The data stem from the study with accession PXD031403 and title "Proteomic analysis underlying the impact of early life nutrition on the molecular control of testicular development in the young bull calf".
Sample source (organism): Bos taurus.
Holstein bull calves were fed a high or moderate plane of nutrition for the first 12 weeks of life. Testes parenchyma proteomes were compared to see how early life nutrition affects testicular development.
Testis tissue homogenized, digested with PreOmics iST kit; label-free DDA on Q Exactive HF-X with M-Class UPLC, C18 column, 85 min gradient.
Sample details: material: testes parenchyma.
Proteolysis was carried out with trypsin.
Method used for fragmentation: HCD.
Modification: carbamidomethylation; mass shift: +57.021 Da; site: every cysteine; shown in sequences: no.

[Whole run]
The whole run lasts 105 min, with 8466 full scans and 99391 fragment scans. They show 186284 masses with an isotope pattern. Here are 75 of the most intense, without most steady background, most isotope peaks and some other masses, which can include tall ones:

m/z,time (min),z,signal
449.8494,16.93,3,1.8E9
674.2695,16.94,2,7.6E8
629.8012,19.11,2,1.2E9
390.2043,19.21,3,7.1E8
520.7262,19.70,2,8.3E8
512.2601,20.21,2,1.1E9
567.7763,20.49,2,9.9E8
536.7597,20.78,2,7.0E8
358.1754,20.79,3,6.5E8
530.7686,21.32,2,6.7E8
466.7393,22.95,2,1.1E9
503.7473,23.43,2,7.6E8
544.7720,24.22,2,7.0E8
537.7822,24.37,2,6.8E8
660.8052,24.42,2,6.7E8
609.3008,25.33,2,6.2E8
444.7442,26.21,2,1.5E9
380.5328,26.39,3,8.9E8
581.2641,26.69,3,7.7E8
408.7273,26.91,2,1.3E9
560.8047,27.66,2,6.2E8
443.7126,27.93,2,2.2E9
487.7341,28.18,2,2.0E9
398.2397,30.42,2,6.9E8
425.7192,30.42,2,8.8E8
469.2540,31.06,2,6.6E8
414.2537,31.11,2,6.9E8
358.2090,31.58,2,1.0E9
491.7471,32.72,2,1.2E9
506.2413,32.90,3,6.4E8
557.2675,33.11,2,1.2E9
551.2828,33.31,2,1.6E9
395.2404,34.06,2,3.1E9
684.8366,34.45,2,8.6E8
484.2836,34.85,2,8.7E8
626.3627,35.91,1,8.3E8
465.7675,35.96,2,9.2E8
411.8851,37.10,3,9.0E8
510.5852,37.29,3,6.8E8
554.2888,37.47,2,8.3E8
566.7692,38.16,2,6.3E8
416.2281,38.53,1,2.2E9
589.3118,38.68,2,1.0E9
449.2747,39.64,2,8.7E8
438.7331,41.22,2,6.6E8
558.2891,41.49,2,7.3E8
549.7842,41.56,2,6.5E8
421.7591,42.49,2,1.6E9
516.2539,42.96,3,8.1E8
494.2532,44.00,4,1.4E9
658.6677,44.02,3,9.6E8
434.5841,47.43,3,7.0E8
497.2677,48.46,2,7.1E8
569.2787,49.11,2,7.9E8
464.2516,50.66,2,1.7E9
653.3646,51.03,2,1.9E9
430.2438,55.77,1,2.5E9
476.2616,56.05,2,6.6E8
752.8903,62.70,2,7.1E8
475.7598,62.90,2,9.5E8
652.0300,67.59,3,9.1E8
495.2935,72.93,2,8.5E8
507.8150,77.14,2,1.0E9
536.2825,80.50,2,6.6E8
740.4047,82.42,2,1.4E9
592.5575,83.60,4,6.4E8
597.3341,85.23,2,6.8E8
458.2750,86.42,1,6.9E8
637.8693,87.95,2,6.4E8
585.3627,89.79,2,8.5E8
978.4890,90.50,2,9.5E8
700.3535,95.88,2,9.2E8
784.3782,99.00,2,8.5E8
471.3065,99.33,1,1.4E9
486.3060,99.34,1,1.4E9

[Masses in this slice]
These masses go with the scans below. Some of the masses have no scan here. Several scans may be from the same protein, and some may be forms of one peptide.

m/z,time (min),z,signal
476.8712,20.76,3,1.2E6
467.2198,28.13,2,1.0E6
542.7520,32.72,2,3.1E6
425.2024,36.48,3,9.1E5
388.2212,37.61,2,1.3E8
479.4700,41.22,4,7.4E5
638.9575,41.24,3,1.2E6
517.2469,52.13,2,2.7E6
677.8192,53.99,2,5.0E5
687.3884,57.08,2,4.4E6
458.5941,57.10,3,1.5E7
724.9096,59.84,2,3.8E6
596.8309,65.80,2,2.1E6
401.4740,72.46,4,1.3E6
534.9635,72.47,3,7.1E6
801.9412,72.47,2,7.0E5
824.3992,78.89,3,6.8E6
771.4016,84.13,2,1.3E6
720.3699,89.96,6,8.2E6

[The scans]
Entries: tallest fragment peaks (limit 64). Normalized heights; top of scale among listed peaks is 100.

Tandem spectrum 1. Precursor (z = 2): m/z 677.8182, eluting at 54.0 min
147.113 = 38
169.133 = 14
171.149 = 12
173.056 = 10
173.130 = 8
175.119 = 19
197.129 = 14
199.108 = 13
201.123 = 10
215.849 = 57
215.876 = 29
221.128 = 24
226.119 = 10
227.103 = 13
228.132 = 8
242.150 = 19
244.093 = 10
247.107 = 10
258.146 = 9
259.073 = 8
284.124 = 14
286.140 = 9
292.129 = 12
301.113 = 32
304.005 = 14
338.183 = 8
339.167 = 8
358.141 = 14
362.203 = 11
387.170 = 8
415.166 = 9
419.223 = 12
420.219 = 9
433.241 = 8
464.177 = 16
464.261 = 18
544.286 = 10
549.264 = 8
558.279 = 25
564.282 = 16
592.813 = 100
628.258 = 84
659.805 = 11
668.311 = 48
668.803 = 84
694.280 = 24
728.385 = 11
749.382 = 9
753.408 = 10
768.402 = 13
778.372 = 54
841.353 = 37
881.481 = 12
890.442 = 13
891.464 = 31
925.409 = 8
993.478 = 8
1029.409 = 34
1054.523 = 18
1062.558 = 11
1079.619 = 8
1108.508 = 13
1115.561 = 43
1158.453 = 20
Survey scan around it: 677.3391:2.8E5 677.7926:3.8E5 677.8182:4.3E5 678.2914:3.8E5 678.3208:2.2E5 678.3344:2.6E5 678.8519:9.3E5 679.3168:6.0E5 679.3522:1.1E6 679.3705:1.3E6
Peptide: GDQYIVDMANTK
How sure: secure
Source protein: WD repeat-containing protein 70 (WDR70, Q32LB0)
Labelled peaks:
mz,ion
147.113,y1
362.203,y3
433.241,y4
564.282,y5
778.372,y7
891.464,y8
1054.523,y9
173.056,b2
301.113,b3
464.177,b4

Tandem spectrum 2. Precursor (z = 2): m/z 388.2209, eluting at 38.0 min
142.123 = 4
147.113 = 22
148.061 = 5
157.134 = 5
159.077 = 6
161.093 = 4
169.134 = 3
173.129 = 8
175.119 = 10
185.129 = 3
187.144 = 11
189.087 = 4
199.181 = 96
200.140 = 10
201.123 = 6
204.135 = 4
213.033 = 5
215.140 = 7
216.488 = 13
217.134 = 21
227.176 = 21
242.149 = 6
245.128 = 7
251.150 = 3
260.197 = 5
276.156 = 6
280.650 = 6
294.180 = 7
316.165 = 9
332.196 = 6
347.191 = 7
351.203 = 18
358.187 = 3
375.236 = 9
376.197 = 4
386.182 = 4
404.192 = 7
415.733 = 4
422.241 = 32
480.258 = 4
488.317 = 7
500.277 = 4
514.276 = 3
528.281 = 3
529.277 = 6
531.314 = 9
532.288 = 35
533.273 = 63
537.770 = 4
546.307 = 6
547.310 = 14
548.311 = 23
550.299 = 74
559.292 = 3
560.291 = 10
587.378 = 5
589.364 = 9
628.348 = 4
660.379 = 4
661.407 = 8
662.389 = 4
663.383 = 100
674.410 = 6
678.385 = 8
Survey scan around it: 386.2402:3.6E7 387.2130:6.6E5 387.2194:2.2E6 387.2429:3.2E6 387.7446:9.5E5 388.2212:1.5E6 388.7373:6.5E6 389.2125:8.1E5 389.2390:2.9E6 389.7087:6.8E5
Peptide: PFAIAKE
How sure: favoured
Source protein: Peptidyl-prolyl cis-trans isomerase B (PPIB, P80311), if the peptide is right
Labelled peaks:
mz,ion
148.061,y1
276.156,y2
347.191,y3
531.314,y5
678.385,y6
245.128,b2
316.165,b3
660.379,y6-H2O
217.134,a2

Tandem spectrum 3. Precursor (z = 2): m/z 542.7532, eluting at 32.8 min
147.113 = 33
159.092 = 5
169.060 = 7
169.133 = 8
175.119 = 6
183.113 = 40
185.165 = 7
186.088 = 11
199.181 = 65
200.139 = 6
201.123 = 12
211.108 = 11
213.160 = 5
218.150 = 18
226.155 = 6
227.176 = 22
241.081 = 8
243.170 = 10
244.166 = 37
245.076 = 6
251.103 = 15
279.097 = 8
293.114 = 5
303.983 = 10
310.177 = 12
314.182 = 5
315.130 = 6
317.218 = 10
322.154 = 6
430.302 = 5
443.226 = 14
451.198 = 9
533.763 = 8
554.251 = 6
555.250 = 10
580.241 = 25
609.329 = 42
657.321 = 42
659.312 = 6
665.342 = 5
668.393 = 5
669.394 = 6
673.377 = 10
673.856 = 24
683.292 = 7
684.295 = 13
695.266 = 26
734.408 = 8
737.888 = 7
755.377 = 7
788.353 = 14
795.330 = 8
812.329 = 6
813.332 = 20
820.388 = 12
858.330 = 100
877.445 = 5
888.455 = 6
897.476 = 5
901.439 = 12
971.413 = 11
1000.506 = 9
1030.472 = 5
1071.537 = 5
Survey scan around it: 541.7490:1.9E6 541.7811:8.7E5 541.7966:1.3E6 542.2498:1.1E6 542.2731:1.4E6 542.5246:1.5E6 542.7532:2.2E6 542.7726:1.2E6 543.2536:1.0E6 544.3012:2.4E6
Peptide: LLYDEGCSK
How sure: secure
Source protein: Proteasome assembly chaperone 2 (PSMG2, Q2NL24)
Labelled peaks:
mz,ion
147.113,y1
451.198,y4
580.241,y5
695.266,y6
858.330,y7
971.413,y8
227.176,b2
199.181,a2

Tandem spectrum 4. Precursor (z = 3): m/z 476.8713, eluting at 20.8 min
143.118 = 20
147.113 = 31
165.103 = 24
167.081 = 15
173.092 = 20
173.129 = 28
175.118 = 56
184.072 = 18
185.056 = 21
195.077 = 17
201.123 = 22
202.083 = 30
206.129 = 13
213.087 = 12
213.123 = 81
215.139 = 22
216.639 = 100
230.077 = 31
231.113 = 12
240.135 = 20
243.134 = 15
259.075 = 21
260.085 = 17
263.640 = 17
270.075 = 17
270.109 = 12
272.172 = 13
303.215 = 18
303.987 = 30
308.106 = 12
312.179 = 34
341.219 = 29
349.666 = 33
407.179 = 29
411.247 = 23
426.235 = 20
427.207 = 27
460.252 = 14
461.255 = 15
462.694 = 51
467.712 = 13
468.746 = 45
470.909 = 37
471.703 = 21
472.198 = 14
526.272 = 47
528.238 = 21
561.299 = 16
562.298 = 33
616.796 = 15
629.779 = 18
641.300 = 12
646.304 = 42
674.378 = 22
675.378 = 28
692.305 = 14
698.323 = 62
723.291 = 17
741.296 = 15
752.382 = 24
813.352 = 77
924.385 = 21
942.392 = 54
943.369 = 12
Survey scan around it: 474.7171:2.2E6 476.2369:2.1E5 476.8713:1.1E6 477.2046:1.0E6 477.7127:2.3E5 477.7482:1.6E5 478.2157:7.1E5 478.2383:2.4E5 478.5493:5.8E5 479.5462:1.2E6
Peptide: NDGSLEDGDDVHR
How sure: secure
Source protein: Serine incorporator 1 (SERINC1, Q3MHV9)
Labelled peaks:
mz,ion
175.118,y1
312.179,y2
411.247,y3
206.129,y3^2
526.272,y4
263.640,y4^2
641.300,y5
698.323,y6
349.666,y6^2
813.352,y7
407.179,y7^2
942.392,y8
471.703,y8^2
528.238,y9^2
230.077,b2
924.385,y8-H2O
462.694,y8-H2O^2
270.075,b3-NH3
202.083,a2

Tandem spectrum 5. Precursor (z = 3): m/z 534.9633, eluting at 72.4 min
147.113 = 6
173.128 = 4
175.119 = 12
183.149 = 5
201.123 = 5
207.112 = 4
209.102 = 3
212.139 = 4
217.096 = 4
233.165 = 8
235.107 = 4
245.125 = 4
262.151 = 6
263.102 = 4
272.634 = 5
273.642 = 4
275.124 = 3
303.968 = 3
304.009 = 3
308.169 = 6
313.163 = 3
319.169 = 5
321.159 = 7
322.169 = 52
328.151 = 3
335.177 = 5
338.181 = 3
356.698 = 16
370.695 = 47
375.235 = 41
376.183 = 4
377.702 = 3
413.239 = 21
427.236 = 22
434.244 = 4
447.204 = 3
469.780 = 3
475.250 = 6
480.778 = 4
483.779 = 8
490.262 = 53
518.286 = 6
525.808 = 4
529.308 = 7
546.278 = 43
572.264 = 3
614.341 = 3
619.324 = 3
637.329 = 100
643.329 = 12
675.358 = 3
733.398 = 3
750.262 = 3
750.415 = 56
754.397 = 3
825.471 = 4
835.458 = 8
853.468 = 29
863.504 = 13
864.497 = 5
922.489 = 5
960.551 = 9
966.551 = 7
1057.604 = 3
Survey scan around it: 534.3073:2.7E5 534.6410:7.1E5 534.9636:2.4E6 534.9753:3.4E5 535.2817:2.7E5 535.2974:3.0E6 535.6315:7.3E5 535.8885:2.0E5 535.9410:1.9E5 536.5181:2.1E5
Peptide: VTHHAPPLLFDLSR
How sure: secure
Source protein: Arylsulfatase L (ARSL, A0AAA9SHX7)
Labelled peaks:
mz,ion
175.119,y1
262.151,y2
375.235,y3
490.262,y4
637.329,y5
319.169,y5^2
750.415,y6
863.504,y7
960.551,y8
480.778,y8^2
1057.604,y9
529.308,y9^2
201.123,b2
338.181,b3
546.278,b5
273.642,b5^2
643.329,b6
322.169,b6^2
370.695,b7^2
853.468,b8
427.236,b8^2
966.551,b9
483.779,b9^2
245.125,y2-NH3
619.324,y5-H2O
313.163,b6-H2O^2
835.458,b8-H2O
173.128,a2
518.286,a5
825.471,a8
209.102,HA internal
235.107,FD-CO internal
263.102,FD internal
275.124,HH internal

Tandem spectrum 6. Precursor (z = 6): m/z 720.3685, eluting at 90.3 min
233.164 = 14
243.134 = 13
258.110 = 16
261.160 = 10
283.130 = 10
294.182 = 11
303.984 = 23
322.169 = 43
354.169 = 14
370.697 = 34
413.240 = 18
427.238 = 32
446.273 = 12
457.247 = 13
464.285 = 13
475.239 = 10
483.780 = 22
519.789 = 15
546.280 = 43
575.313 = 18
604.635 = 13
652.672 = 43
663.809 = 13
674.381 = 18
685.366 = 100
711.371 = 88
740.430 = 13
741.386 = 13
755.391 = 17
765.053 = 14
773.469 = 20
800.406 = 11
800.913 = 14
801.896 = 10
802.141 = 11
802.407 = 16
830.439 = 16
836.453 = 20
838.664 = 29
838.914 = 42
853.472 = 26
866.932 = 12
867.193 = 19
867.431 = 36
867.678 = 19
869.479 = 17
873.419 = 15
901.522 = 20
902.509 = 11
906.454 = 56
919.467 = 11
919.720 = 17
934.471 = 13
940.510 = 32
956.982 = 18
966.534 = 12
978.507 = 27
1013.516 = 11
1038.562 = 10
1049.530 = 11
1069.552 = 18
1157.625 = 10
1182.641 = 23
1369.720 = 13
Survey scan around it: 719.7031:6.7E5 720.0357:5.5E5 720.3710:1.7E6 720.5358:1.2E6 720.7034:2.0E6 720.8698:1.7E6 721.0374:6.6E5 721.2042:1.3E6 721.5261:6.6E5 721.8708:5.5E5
Against scan 5, the neutral mass is about 2714.30 Da heavier. Recurring here: that scan's b5, b6^2, b7^2, b8, b8^2, b9 and b9^2.
Peptide: VTHHAPPLLFDLSRDPSEAHALTPDTEPSFHQVVETVAR
How sure: probable
Source protein: Arylsulfatase L (ARSL, A0AAA9SHX7)
Labelled peaks:
mz,ion
446.273,y4
575.313,y5
674.381,y6
901.522,y8
1038.562,y9
519.789,y9^2
1369.720,y12
685.366,y12^2
457.247,y12^3
800.406,y14^2
906.454,y16^2
604.635,y16^3
956.982,y17^2
1013.516,y18^2
873.419,y24^3
475.239,b4
546.280,b5
322.169,b6^2
370.697,b7^2
853.472,b8
427.238,b8^2
966.534,b9
483.780,b9^2
802.407,b22^3
741.386,y13-NH3^2
233.164,LF-CO internal
261.160,LF internal
800.913,y14^2 13C

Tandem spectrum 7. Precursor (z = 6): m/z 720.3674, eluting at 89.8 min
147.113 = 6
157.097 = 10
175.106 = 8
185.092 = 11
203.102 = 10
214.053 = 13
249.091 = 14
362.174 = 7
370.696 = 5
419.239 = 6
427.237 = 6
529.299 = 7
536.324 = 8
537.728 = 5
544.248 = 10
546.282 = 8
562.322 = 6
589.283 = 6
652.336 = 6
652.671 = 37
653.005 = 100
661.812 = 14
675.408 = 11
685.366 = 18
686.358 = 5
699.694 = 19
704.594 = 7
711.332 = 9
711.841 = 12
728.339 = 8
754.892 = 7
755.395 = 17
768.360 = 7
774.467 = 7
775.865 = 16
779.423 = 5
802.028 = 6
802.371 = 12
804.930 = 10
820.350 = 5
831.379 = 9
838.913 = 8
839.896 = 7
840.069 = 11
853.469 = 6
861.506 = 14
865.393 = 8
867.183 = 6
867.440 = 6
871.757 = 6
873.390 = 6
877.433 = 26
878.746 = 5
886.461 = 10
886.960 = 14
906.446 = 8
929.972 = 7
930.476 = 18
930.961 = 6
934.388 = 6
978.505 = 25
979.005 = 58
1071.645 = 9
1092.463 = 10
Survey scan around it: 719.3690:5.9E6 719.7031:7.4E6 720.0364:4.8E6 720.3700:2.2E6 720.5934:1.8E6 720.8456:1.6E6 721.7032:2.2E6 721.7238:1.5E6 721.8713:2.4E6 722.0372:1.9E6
Same precursor as scan 6. Shared peaks include scan 6's b5, b7^2, b8, b8^2, y12^2 and y16^2.
Peptide: VTHHAPPLLFDLSRDPSEAHALTPDTEPSFHQVVETVAR
How sure: uncertain
Source protein: Arylsulfatase L (ARSL, A0AAA9SHX7), if the peptide is right
Labelled peaks:
mz,ion
685.366,y12^2
906.446,y16^2
699.694,y19^3
546.282,b5
370.696,b7^2
853.469,b8
427.237,b8^2

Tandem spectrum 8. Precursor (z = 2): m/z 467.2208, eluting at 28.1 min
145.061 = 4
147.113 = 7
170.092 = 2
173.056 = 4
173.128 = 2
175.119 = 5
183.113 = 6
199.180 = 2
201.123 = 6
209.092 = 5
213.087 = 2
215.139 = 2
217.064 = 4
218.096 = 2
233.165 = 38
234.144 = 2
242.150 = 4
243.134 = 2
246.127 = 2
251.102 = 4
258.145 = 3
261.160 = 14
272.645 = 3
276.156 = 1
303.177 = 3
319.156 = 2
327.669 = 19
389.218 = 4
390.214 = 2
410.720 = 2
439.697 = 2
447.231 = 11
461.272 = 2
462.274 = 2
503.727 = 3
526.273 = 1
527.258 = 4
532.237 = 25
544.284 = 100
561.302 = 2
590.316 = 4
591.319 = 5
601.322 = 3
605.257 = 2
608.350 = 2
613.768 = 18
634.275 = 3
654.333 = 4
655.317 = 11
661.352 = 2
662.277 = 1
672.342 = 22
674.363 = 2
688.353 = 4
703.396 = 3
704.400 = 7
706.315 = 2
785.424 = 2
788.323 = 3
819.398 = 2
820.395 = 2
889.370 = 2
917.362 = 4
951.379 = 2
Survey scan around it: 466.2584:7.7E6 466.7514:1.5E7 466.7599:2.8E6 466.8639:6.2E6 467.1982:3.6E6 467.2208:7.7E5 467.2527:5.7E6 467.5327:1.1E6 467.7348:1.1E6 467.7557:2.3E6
Peptide: NMSPDEIK
How sure: uncertain
Source protein: SAP30 binding protein (SAP30BP, A0A3Q1N6C4), if the peptide is right
Labelled peaks:
mz,ion
147.113,y1
601.322,y5
688.353,y6
819.398,y7
218.096,a2
820.395,y7 13C
Likely also present: FLQPGSQR, 2+, precursor 466.75. Ions: y1 175.119, b2 261.160, y2 303.177, b3 389.218, y4 447.231, y5 544.284, y6 672.342, y7 785.424

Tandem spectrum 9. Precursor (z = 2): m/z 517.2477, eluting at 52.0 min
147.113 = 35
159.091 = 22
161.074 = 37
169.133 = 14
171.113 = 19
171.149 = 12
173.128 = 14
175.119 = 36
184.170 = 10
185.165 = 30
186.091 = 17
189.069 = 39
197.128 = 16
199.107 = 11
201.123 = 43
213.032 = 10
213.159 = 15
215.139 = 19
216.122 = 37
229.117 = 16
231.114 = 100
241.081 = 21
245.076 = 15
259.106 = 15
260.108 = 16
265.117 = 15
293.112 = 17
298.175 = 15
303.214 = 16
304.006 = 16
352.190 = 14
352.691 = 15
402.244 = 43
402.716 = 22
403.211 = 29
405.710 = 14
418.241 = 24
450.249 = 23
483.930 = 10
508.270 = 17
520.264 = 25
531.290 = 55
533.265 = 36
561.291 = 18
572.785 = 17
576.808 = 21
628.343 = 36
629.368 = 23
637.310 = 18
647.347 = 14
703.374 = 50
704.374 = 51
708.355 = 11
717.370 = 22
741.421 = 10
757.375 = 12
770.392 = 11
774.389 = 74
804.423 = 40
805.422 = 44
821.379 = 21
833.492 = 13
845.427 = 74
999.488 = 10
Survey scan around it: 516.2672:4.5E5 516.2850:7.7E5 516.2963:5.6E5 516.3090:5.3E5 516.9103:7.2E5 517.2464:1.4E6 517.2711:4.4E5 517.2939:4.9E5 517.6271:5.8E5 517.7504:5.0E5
Peptide: GMAGWEGGIR
How sure: secure
Source protein: Arylsulfatase L (ARSL, A0AAA9SHX7)
Labelled peaks:
mz,ion
175.119,y1
402.244,y4
531.290,y5
717.370,y6
774.389,y7
845.427,y8
189.069,b2
260.108,b3
161.074,a2
159.091,W immonium

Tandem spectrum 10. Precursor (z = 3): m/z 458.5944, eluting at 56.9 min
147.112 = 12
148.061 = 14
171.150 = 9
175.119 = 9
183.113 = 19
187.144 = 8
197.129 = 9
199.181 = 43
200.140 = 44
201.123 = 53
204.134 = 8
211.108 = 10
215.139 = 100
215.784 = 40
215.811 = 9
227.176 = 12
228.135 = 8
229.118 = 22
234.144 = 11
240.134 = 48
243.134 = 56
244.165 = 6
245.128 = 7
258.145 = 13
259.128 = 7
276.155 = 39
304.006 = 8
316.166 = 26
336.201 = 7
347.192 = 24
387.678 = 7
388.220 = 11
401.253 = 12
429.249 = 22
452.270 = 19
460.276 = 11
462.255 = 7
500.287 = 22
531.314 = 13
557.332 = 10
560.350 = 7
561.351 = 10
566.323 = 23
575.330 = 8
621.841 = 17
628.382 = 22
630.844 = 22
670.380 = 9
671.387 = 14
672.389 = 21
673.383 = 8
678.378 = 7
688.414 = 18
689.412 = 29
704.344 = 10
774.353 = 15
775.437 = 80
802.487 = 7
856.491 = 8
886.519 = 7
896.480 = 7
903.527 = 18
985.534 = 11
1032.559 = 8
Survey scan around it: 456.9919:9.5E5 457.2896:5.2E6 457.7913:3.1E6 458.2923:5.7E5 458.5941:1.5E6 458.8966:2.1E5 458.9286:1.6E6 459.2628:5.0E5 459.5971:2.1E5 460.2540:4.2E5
Peptide: IEVEKPFAIAKE
How sure: secure
Source protein: Peptidyl-prolyl cis-trans isomerase B (PPIB, P80311)
Labelled peaks:
mz,ion
148.061,y1
276.155,y2
347.192,y3
460.276,y4
531.314,y5
678.378,y6
775.437,y7
388.220,y7^2
903.527,y8
452.270,y8^2
566.323,y10^2
630.844,y11^2
243.134,b2
258.145,y2-H2O
259.128,y2-NH3
621.841,y11-H2O^2
896.480,b8-H2O
215.139,a2
200.140,AK internal
201.123,EV-CO internal
211.108,EV-H2O internal
229.118,EV internal
245.128,PF internal
316.166,PFA internal
429.249,PFAI internal
500.287,PFAIA internal
628.382,PFAIAK internal

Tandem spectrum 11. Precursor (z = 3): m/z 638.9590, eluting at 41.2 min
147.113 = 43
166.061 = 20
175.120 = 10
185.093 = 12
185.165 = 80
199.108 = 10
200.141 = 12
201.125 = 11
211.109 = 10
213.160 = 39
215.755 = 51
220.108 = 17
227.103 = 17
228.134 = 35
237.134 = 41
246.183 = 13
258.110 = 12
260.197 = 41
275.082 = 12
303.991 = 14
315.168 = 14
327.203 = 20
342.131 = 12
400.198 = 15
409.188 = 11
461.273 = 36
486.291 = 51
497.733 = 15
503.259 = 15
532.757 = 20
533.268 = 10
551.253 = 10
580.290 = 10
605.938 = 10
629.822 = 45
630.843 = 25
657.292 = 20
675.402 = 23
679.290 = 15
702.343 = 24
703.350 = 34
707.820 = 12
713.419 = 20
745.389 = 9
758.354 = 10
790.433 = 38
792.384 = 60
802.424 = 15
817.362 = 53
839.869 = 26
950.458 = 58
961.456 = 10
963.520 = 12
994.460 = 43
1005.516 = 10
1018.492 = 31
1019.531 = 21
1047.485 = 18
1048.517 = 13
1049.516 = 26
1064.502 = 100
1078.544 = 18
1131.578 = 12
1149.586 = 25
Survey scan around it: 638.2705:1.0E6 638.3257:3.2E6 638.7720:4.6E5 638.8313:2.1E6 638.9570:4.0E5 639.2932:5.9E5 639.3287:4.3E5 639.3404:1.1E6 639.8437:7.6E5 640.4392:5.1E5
Peptide: VHYTTPDFHPEGAGACR
How sure: probable
Source protein: a variant or close relative of Arylsulfatase L (ARSL, A0AAA9SHX7)
Labelled peaks:
mz,ion
175.120,y1
817.362,y8
409.188,y8^2
551.253,y10^2
657.292,y12^2
707.820,y13^2
758.354,y14^2
839.869,y15^2
605.938,y16^3
237.134,b2
400.198,b3
961.456,b8

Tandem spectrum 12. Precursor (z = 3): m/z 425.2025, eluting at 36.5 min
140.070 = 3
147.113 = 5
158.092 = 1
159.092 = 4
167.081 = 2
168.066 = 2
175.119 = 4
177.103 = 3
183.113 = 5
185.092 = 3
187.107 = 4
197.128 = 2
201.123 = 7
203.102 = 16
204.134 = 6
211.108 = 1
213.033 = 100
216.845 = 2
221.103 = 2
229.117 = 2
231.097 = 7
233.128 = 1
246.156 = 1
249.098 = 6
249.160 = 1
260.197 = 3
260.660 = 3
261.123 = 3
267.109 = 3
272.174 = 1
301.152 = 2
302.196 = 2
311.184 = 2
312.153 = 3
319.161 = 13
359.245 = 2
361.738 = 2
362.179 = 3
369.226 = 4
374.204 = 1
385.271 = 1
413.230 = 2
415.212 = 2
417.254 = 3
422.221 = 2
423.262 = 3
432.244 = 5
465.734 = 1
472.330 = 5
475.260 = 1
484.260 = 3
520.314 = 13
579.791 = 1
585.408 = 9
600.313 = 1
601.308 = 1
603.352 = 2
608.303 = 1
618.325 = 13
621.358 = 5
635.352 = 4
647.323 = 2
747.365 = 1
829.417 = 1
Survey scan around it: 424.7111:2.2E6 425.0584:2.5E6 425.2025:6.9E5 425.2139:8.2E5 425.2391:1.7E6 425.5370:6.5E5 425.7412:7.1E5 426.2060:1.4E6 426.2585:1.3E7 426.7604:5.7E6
Peptide: NADLDNFATHR
How sure: probable
Source protein: F-box/WD repeat-containing protein 8 (FBXW8, E1BGE6)
Labelled peaks:
mz,ion
175.119,y1
413.230,y3
484.260,y4
158.092,a2
Likely also present: TEWLDGK, 2+, precursor 424.71. Ions: y1 147.113, y2 204.134, b2 231.097, y3 319.161, y4 432.244, y5 618.325, y6 747.365

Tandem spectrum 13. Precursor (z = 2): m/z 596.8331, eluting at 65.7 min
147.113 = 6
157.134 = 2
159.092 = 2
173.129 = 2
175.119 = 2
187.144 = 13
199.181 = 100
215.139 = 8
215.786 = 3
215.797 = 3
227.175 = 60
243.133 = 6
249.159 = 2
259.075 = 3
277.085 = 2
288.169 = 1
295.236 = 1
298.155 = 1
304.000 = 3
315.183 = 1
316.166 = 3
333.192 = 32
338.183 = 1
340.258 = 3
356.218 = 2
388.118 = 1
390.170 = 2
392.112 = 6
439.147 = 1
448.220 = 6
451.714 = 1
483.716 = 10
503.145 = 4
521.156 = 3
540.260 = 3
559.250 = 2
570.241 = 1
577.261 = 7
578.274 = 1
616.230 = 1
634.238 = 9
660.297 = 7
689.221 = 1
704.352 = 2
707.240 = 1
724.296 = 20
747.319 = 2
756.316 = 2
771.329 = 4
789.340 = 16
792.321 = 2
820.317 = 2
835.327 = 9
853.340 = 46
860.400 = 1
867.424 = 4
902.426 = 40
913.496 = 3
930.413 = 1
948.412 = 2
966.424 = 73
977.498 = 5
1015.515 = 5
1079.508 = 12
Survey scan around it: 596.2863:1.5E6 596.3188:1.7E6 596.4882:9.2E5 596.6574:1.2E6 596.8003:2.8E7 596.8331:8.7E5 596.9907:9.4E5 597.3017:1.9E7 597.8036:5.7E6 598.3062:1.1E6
Peptide: ILVYSLEAER
How sure: probable
Source protein: F-box/WD repeat-containing protein 8 (FBXW8, E1BGE6)
Labelled peaks:
mz,ion
175.119,y1
704.352,y6
867.424,y7
227.175,b2
199.181,a2
Likely also present: LLIEM[Oxidation]EDWK, 2+, precursor 596.80. Ions: y1 147.113, y2 333.192, b3 340.258, y3 448.220, y4 577.261, y5 724.296, y6 853.340, y7 966.424, y8 1079.508

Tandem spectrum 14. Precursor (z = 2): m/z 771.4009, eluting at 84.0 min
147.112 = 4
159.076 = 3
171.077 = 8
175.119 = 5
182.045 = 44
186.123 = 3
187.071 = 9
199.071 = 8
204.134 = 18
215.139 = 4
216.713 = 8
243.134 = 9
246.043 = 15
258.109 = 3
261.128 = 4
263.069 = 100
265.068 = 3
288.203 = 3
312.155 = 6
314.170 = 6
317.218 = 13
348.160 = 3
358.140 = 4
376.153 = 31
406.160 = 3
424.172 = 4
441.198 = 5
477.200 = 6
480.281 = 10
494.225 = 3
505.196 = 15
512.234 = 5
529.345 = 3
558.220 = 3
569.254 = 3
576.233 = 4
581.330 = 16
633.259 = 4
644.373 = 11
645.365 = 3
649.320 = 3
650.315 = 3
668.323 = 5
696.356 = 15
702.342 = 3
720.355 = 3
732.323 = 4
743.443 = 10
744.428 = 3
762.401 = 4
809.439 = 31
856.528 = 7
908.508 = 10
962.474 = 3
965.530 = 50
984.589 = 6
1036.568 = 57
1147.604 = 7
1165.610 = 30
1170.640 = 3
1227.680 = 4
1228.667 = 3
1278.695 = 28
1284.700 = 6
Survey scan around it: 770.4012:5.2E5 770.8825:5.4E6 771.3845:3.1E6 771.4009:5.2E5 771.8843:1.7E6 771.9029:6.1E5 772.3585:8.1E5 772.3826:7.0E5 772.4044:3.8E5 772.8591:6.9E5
Peptide: DAAGGGEQLVDQLIR
How sure: probable
Source protein: F-box/WD repeat-containing protein 8 (FBXW8, E1BGE6)
Labelled peaks:
mz,ion
175.119,y1
288.203,y2
529.345,y4
644.373,y5
743.443,y6
856.528,y7
984.589,y8
1170.640,y10
1227.680,y11
1284.700,y12
187.071,b2
258.109,b3
558.220,b7
159.076,a2
762.401,p-H2O^2

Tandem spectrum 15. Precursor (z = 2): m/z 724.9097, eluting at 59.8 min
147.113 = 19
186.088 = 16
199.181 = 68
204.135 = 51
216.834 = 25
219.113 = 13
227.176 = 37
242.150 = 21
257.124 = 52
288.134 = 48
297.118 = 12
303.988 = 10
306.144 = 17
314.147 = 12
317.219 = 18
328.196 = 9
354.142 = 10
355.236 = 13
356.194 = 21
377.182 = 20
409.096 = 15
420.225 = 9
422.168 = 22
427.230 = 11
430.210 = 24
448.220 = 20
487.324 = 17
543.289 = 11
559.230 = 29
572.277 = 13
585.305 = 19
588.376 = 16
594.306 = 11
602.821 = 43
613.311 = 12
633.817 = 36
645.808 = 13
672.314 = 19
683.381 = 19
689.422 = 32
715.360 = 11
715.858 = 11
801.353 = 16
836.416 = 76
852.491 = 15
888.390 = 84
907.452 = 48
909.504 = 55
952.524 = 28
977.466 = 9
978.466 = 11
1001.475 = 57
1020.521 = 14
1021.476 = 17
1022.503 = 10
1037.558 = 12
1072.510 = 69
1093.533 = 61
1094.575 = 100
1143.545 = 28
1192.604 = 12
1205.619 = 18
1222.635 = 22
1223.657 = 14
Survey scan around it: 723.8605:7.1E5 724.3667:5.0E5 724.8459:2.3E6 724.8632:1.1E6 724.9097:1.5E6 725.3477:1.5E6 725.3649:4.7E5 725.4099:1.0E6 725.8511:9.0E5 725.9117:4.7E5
Peptide: ILQGQGYTTGLIGK
How sure: secure
Source protein: a variant or close relative of Arylsulfatase L (ARSL, A0AAA9SHX7)
Labelled peaks:
mz,ion
147.113,y1
204.135,y2
317.219,y3
487.324,y5
588.376,y6
689.422,y7
852.491,y8
909.504,y9
1037.558,y10
1094.575,y11
1222.635,y12
227.176,b2
355.236,b3
1020.521,y10-NH3
1205.619,y12-NH3
602.821,y12-H2O^2
199.181,a2
314.147,QGQ internal
427.230,LQGQ internal
Likely also present: GTFAALSELHCDK, 2+, precursor 724.85. Ions: b3 306.144, b4 377.182, y3 422.168, b5 448.220, y4 559.230, y5 672.314, y6 801.353, y7 888.390, y8 1001.475, y9 1072.510, y10 1143.545

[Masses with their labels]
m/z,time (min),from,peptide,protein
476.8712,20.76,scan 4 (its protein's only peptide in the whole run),NDGSLEDGDDVHR,SERINC1 (rests on one peptide)
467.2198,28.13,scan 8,NMSPDEIK (uncertain),"SAP30BP, if the peptide is right"
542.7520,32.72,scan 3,LLYDEGCSK,PSMG2
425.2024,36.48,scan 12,NADLDNFATHR,FBXW8
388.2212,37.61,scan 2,PFAIAKE (uncertain),"PPIB, if the peptide is right"
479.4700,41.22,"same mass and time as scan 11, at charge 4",VHYTTPDFHPEGAGACR,a variant or close relative of ARSL
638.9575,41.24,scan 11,VHYTTPDFHPEGAGACR,a variant or close relative of ARSL
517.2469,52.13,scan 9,GMAGWEGGIR,ARSL
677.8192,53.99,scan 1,GDQYIVDMANTK,WDR70
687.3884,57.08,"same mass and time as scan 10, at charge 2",IEVEKPFAIAKE,PPIB
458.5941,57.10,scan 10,IEVEKPFAIAKE,PPIB
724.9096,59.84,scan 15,ILQGQGYTTGLIGK,a variant or close relative of ARSL
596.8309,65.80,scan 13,ILVYSLEAER,FBXW8
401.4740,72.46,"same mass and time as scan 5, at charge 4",VTHHAPPLLFDLSR,ARSL
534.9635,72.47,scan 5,VTHHAPPLLFDLSR,ARSL
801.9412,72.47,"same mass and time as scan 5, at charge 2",VTHHAPPLLFDLSR,ARSL
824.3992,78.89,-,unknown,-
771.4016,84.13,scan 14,DAAGGGEQLVDQLIR,FBXW8
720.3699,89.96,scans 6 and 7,VTHHAPPLLFDLSRDPSEAHALTPDTEPSFHQVVETVAR,ARSL

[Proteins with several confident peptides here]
- Scans 5, 6, 9, 11 and 15: 5 peptides of Arylsulfatase L (ARSL, A0AAA9SHX7) or of its close relatives. Scan 7 may belong here too.
- Scans 12, 13 and 14: 3 peptides of F-box/WD repeat-containing protein 8 (FBXW8, E1BGE6). These scans cover residues 91-105, 415-424 and 541-551 of its 599 residues.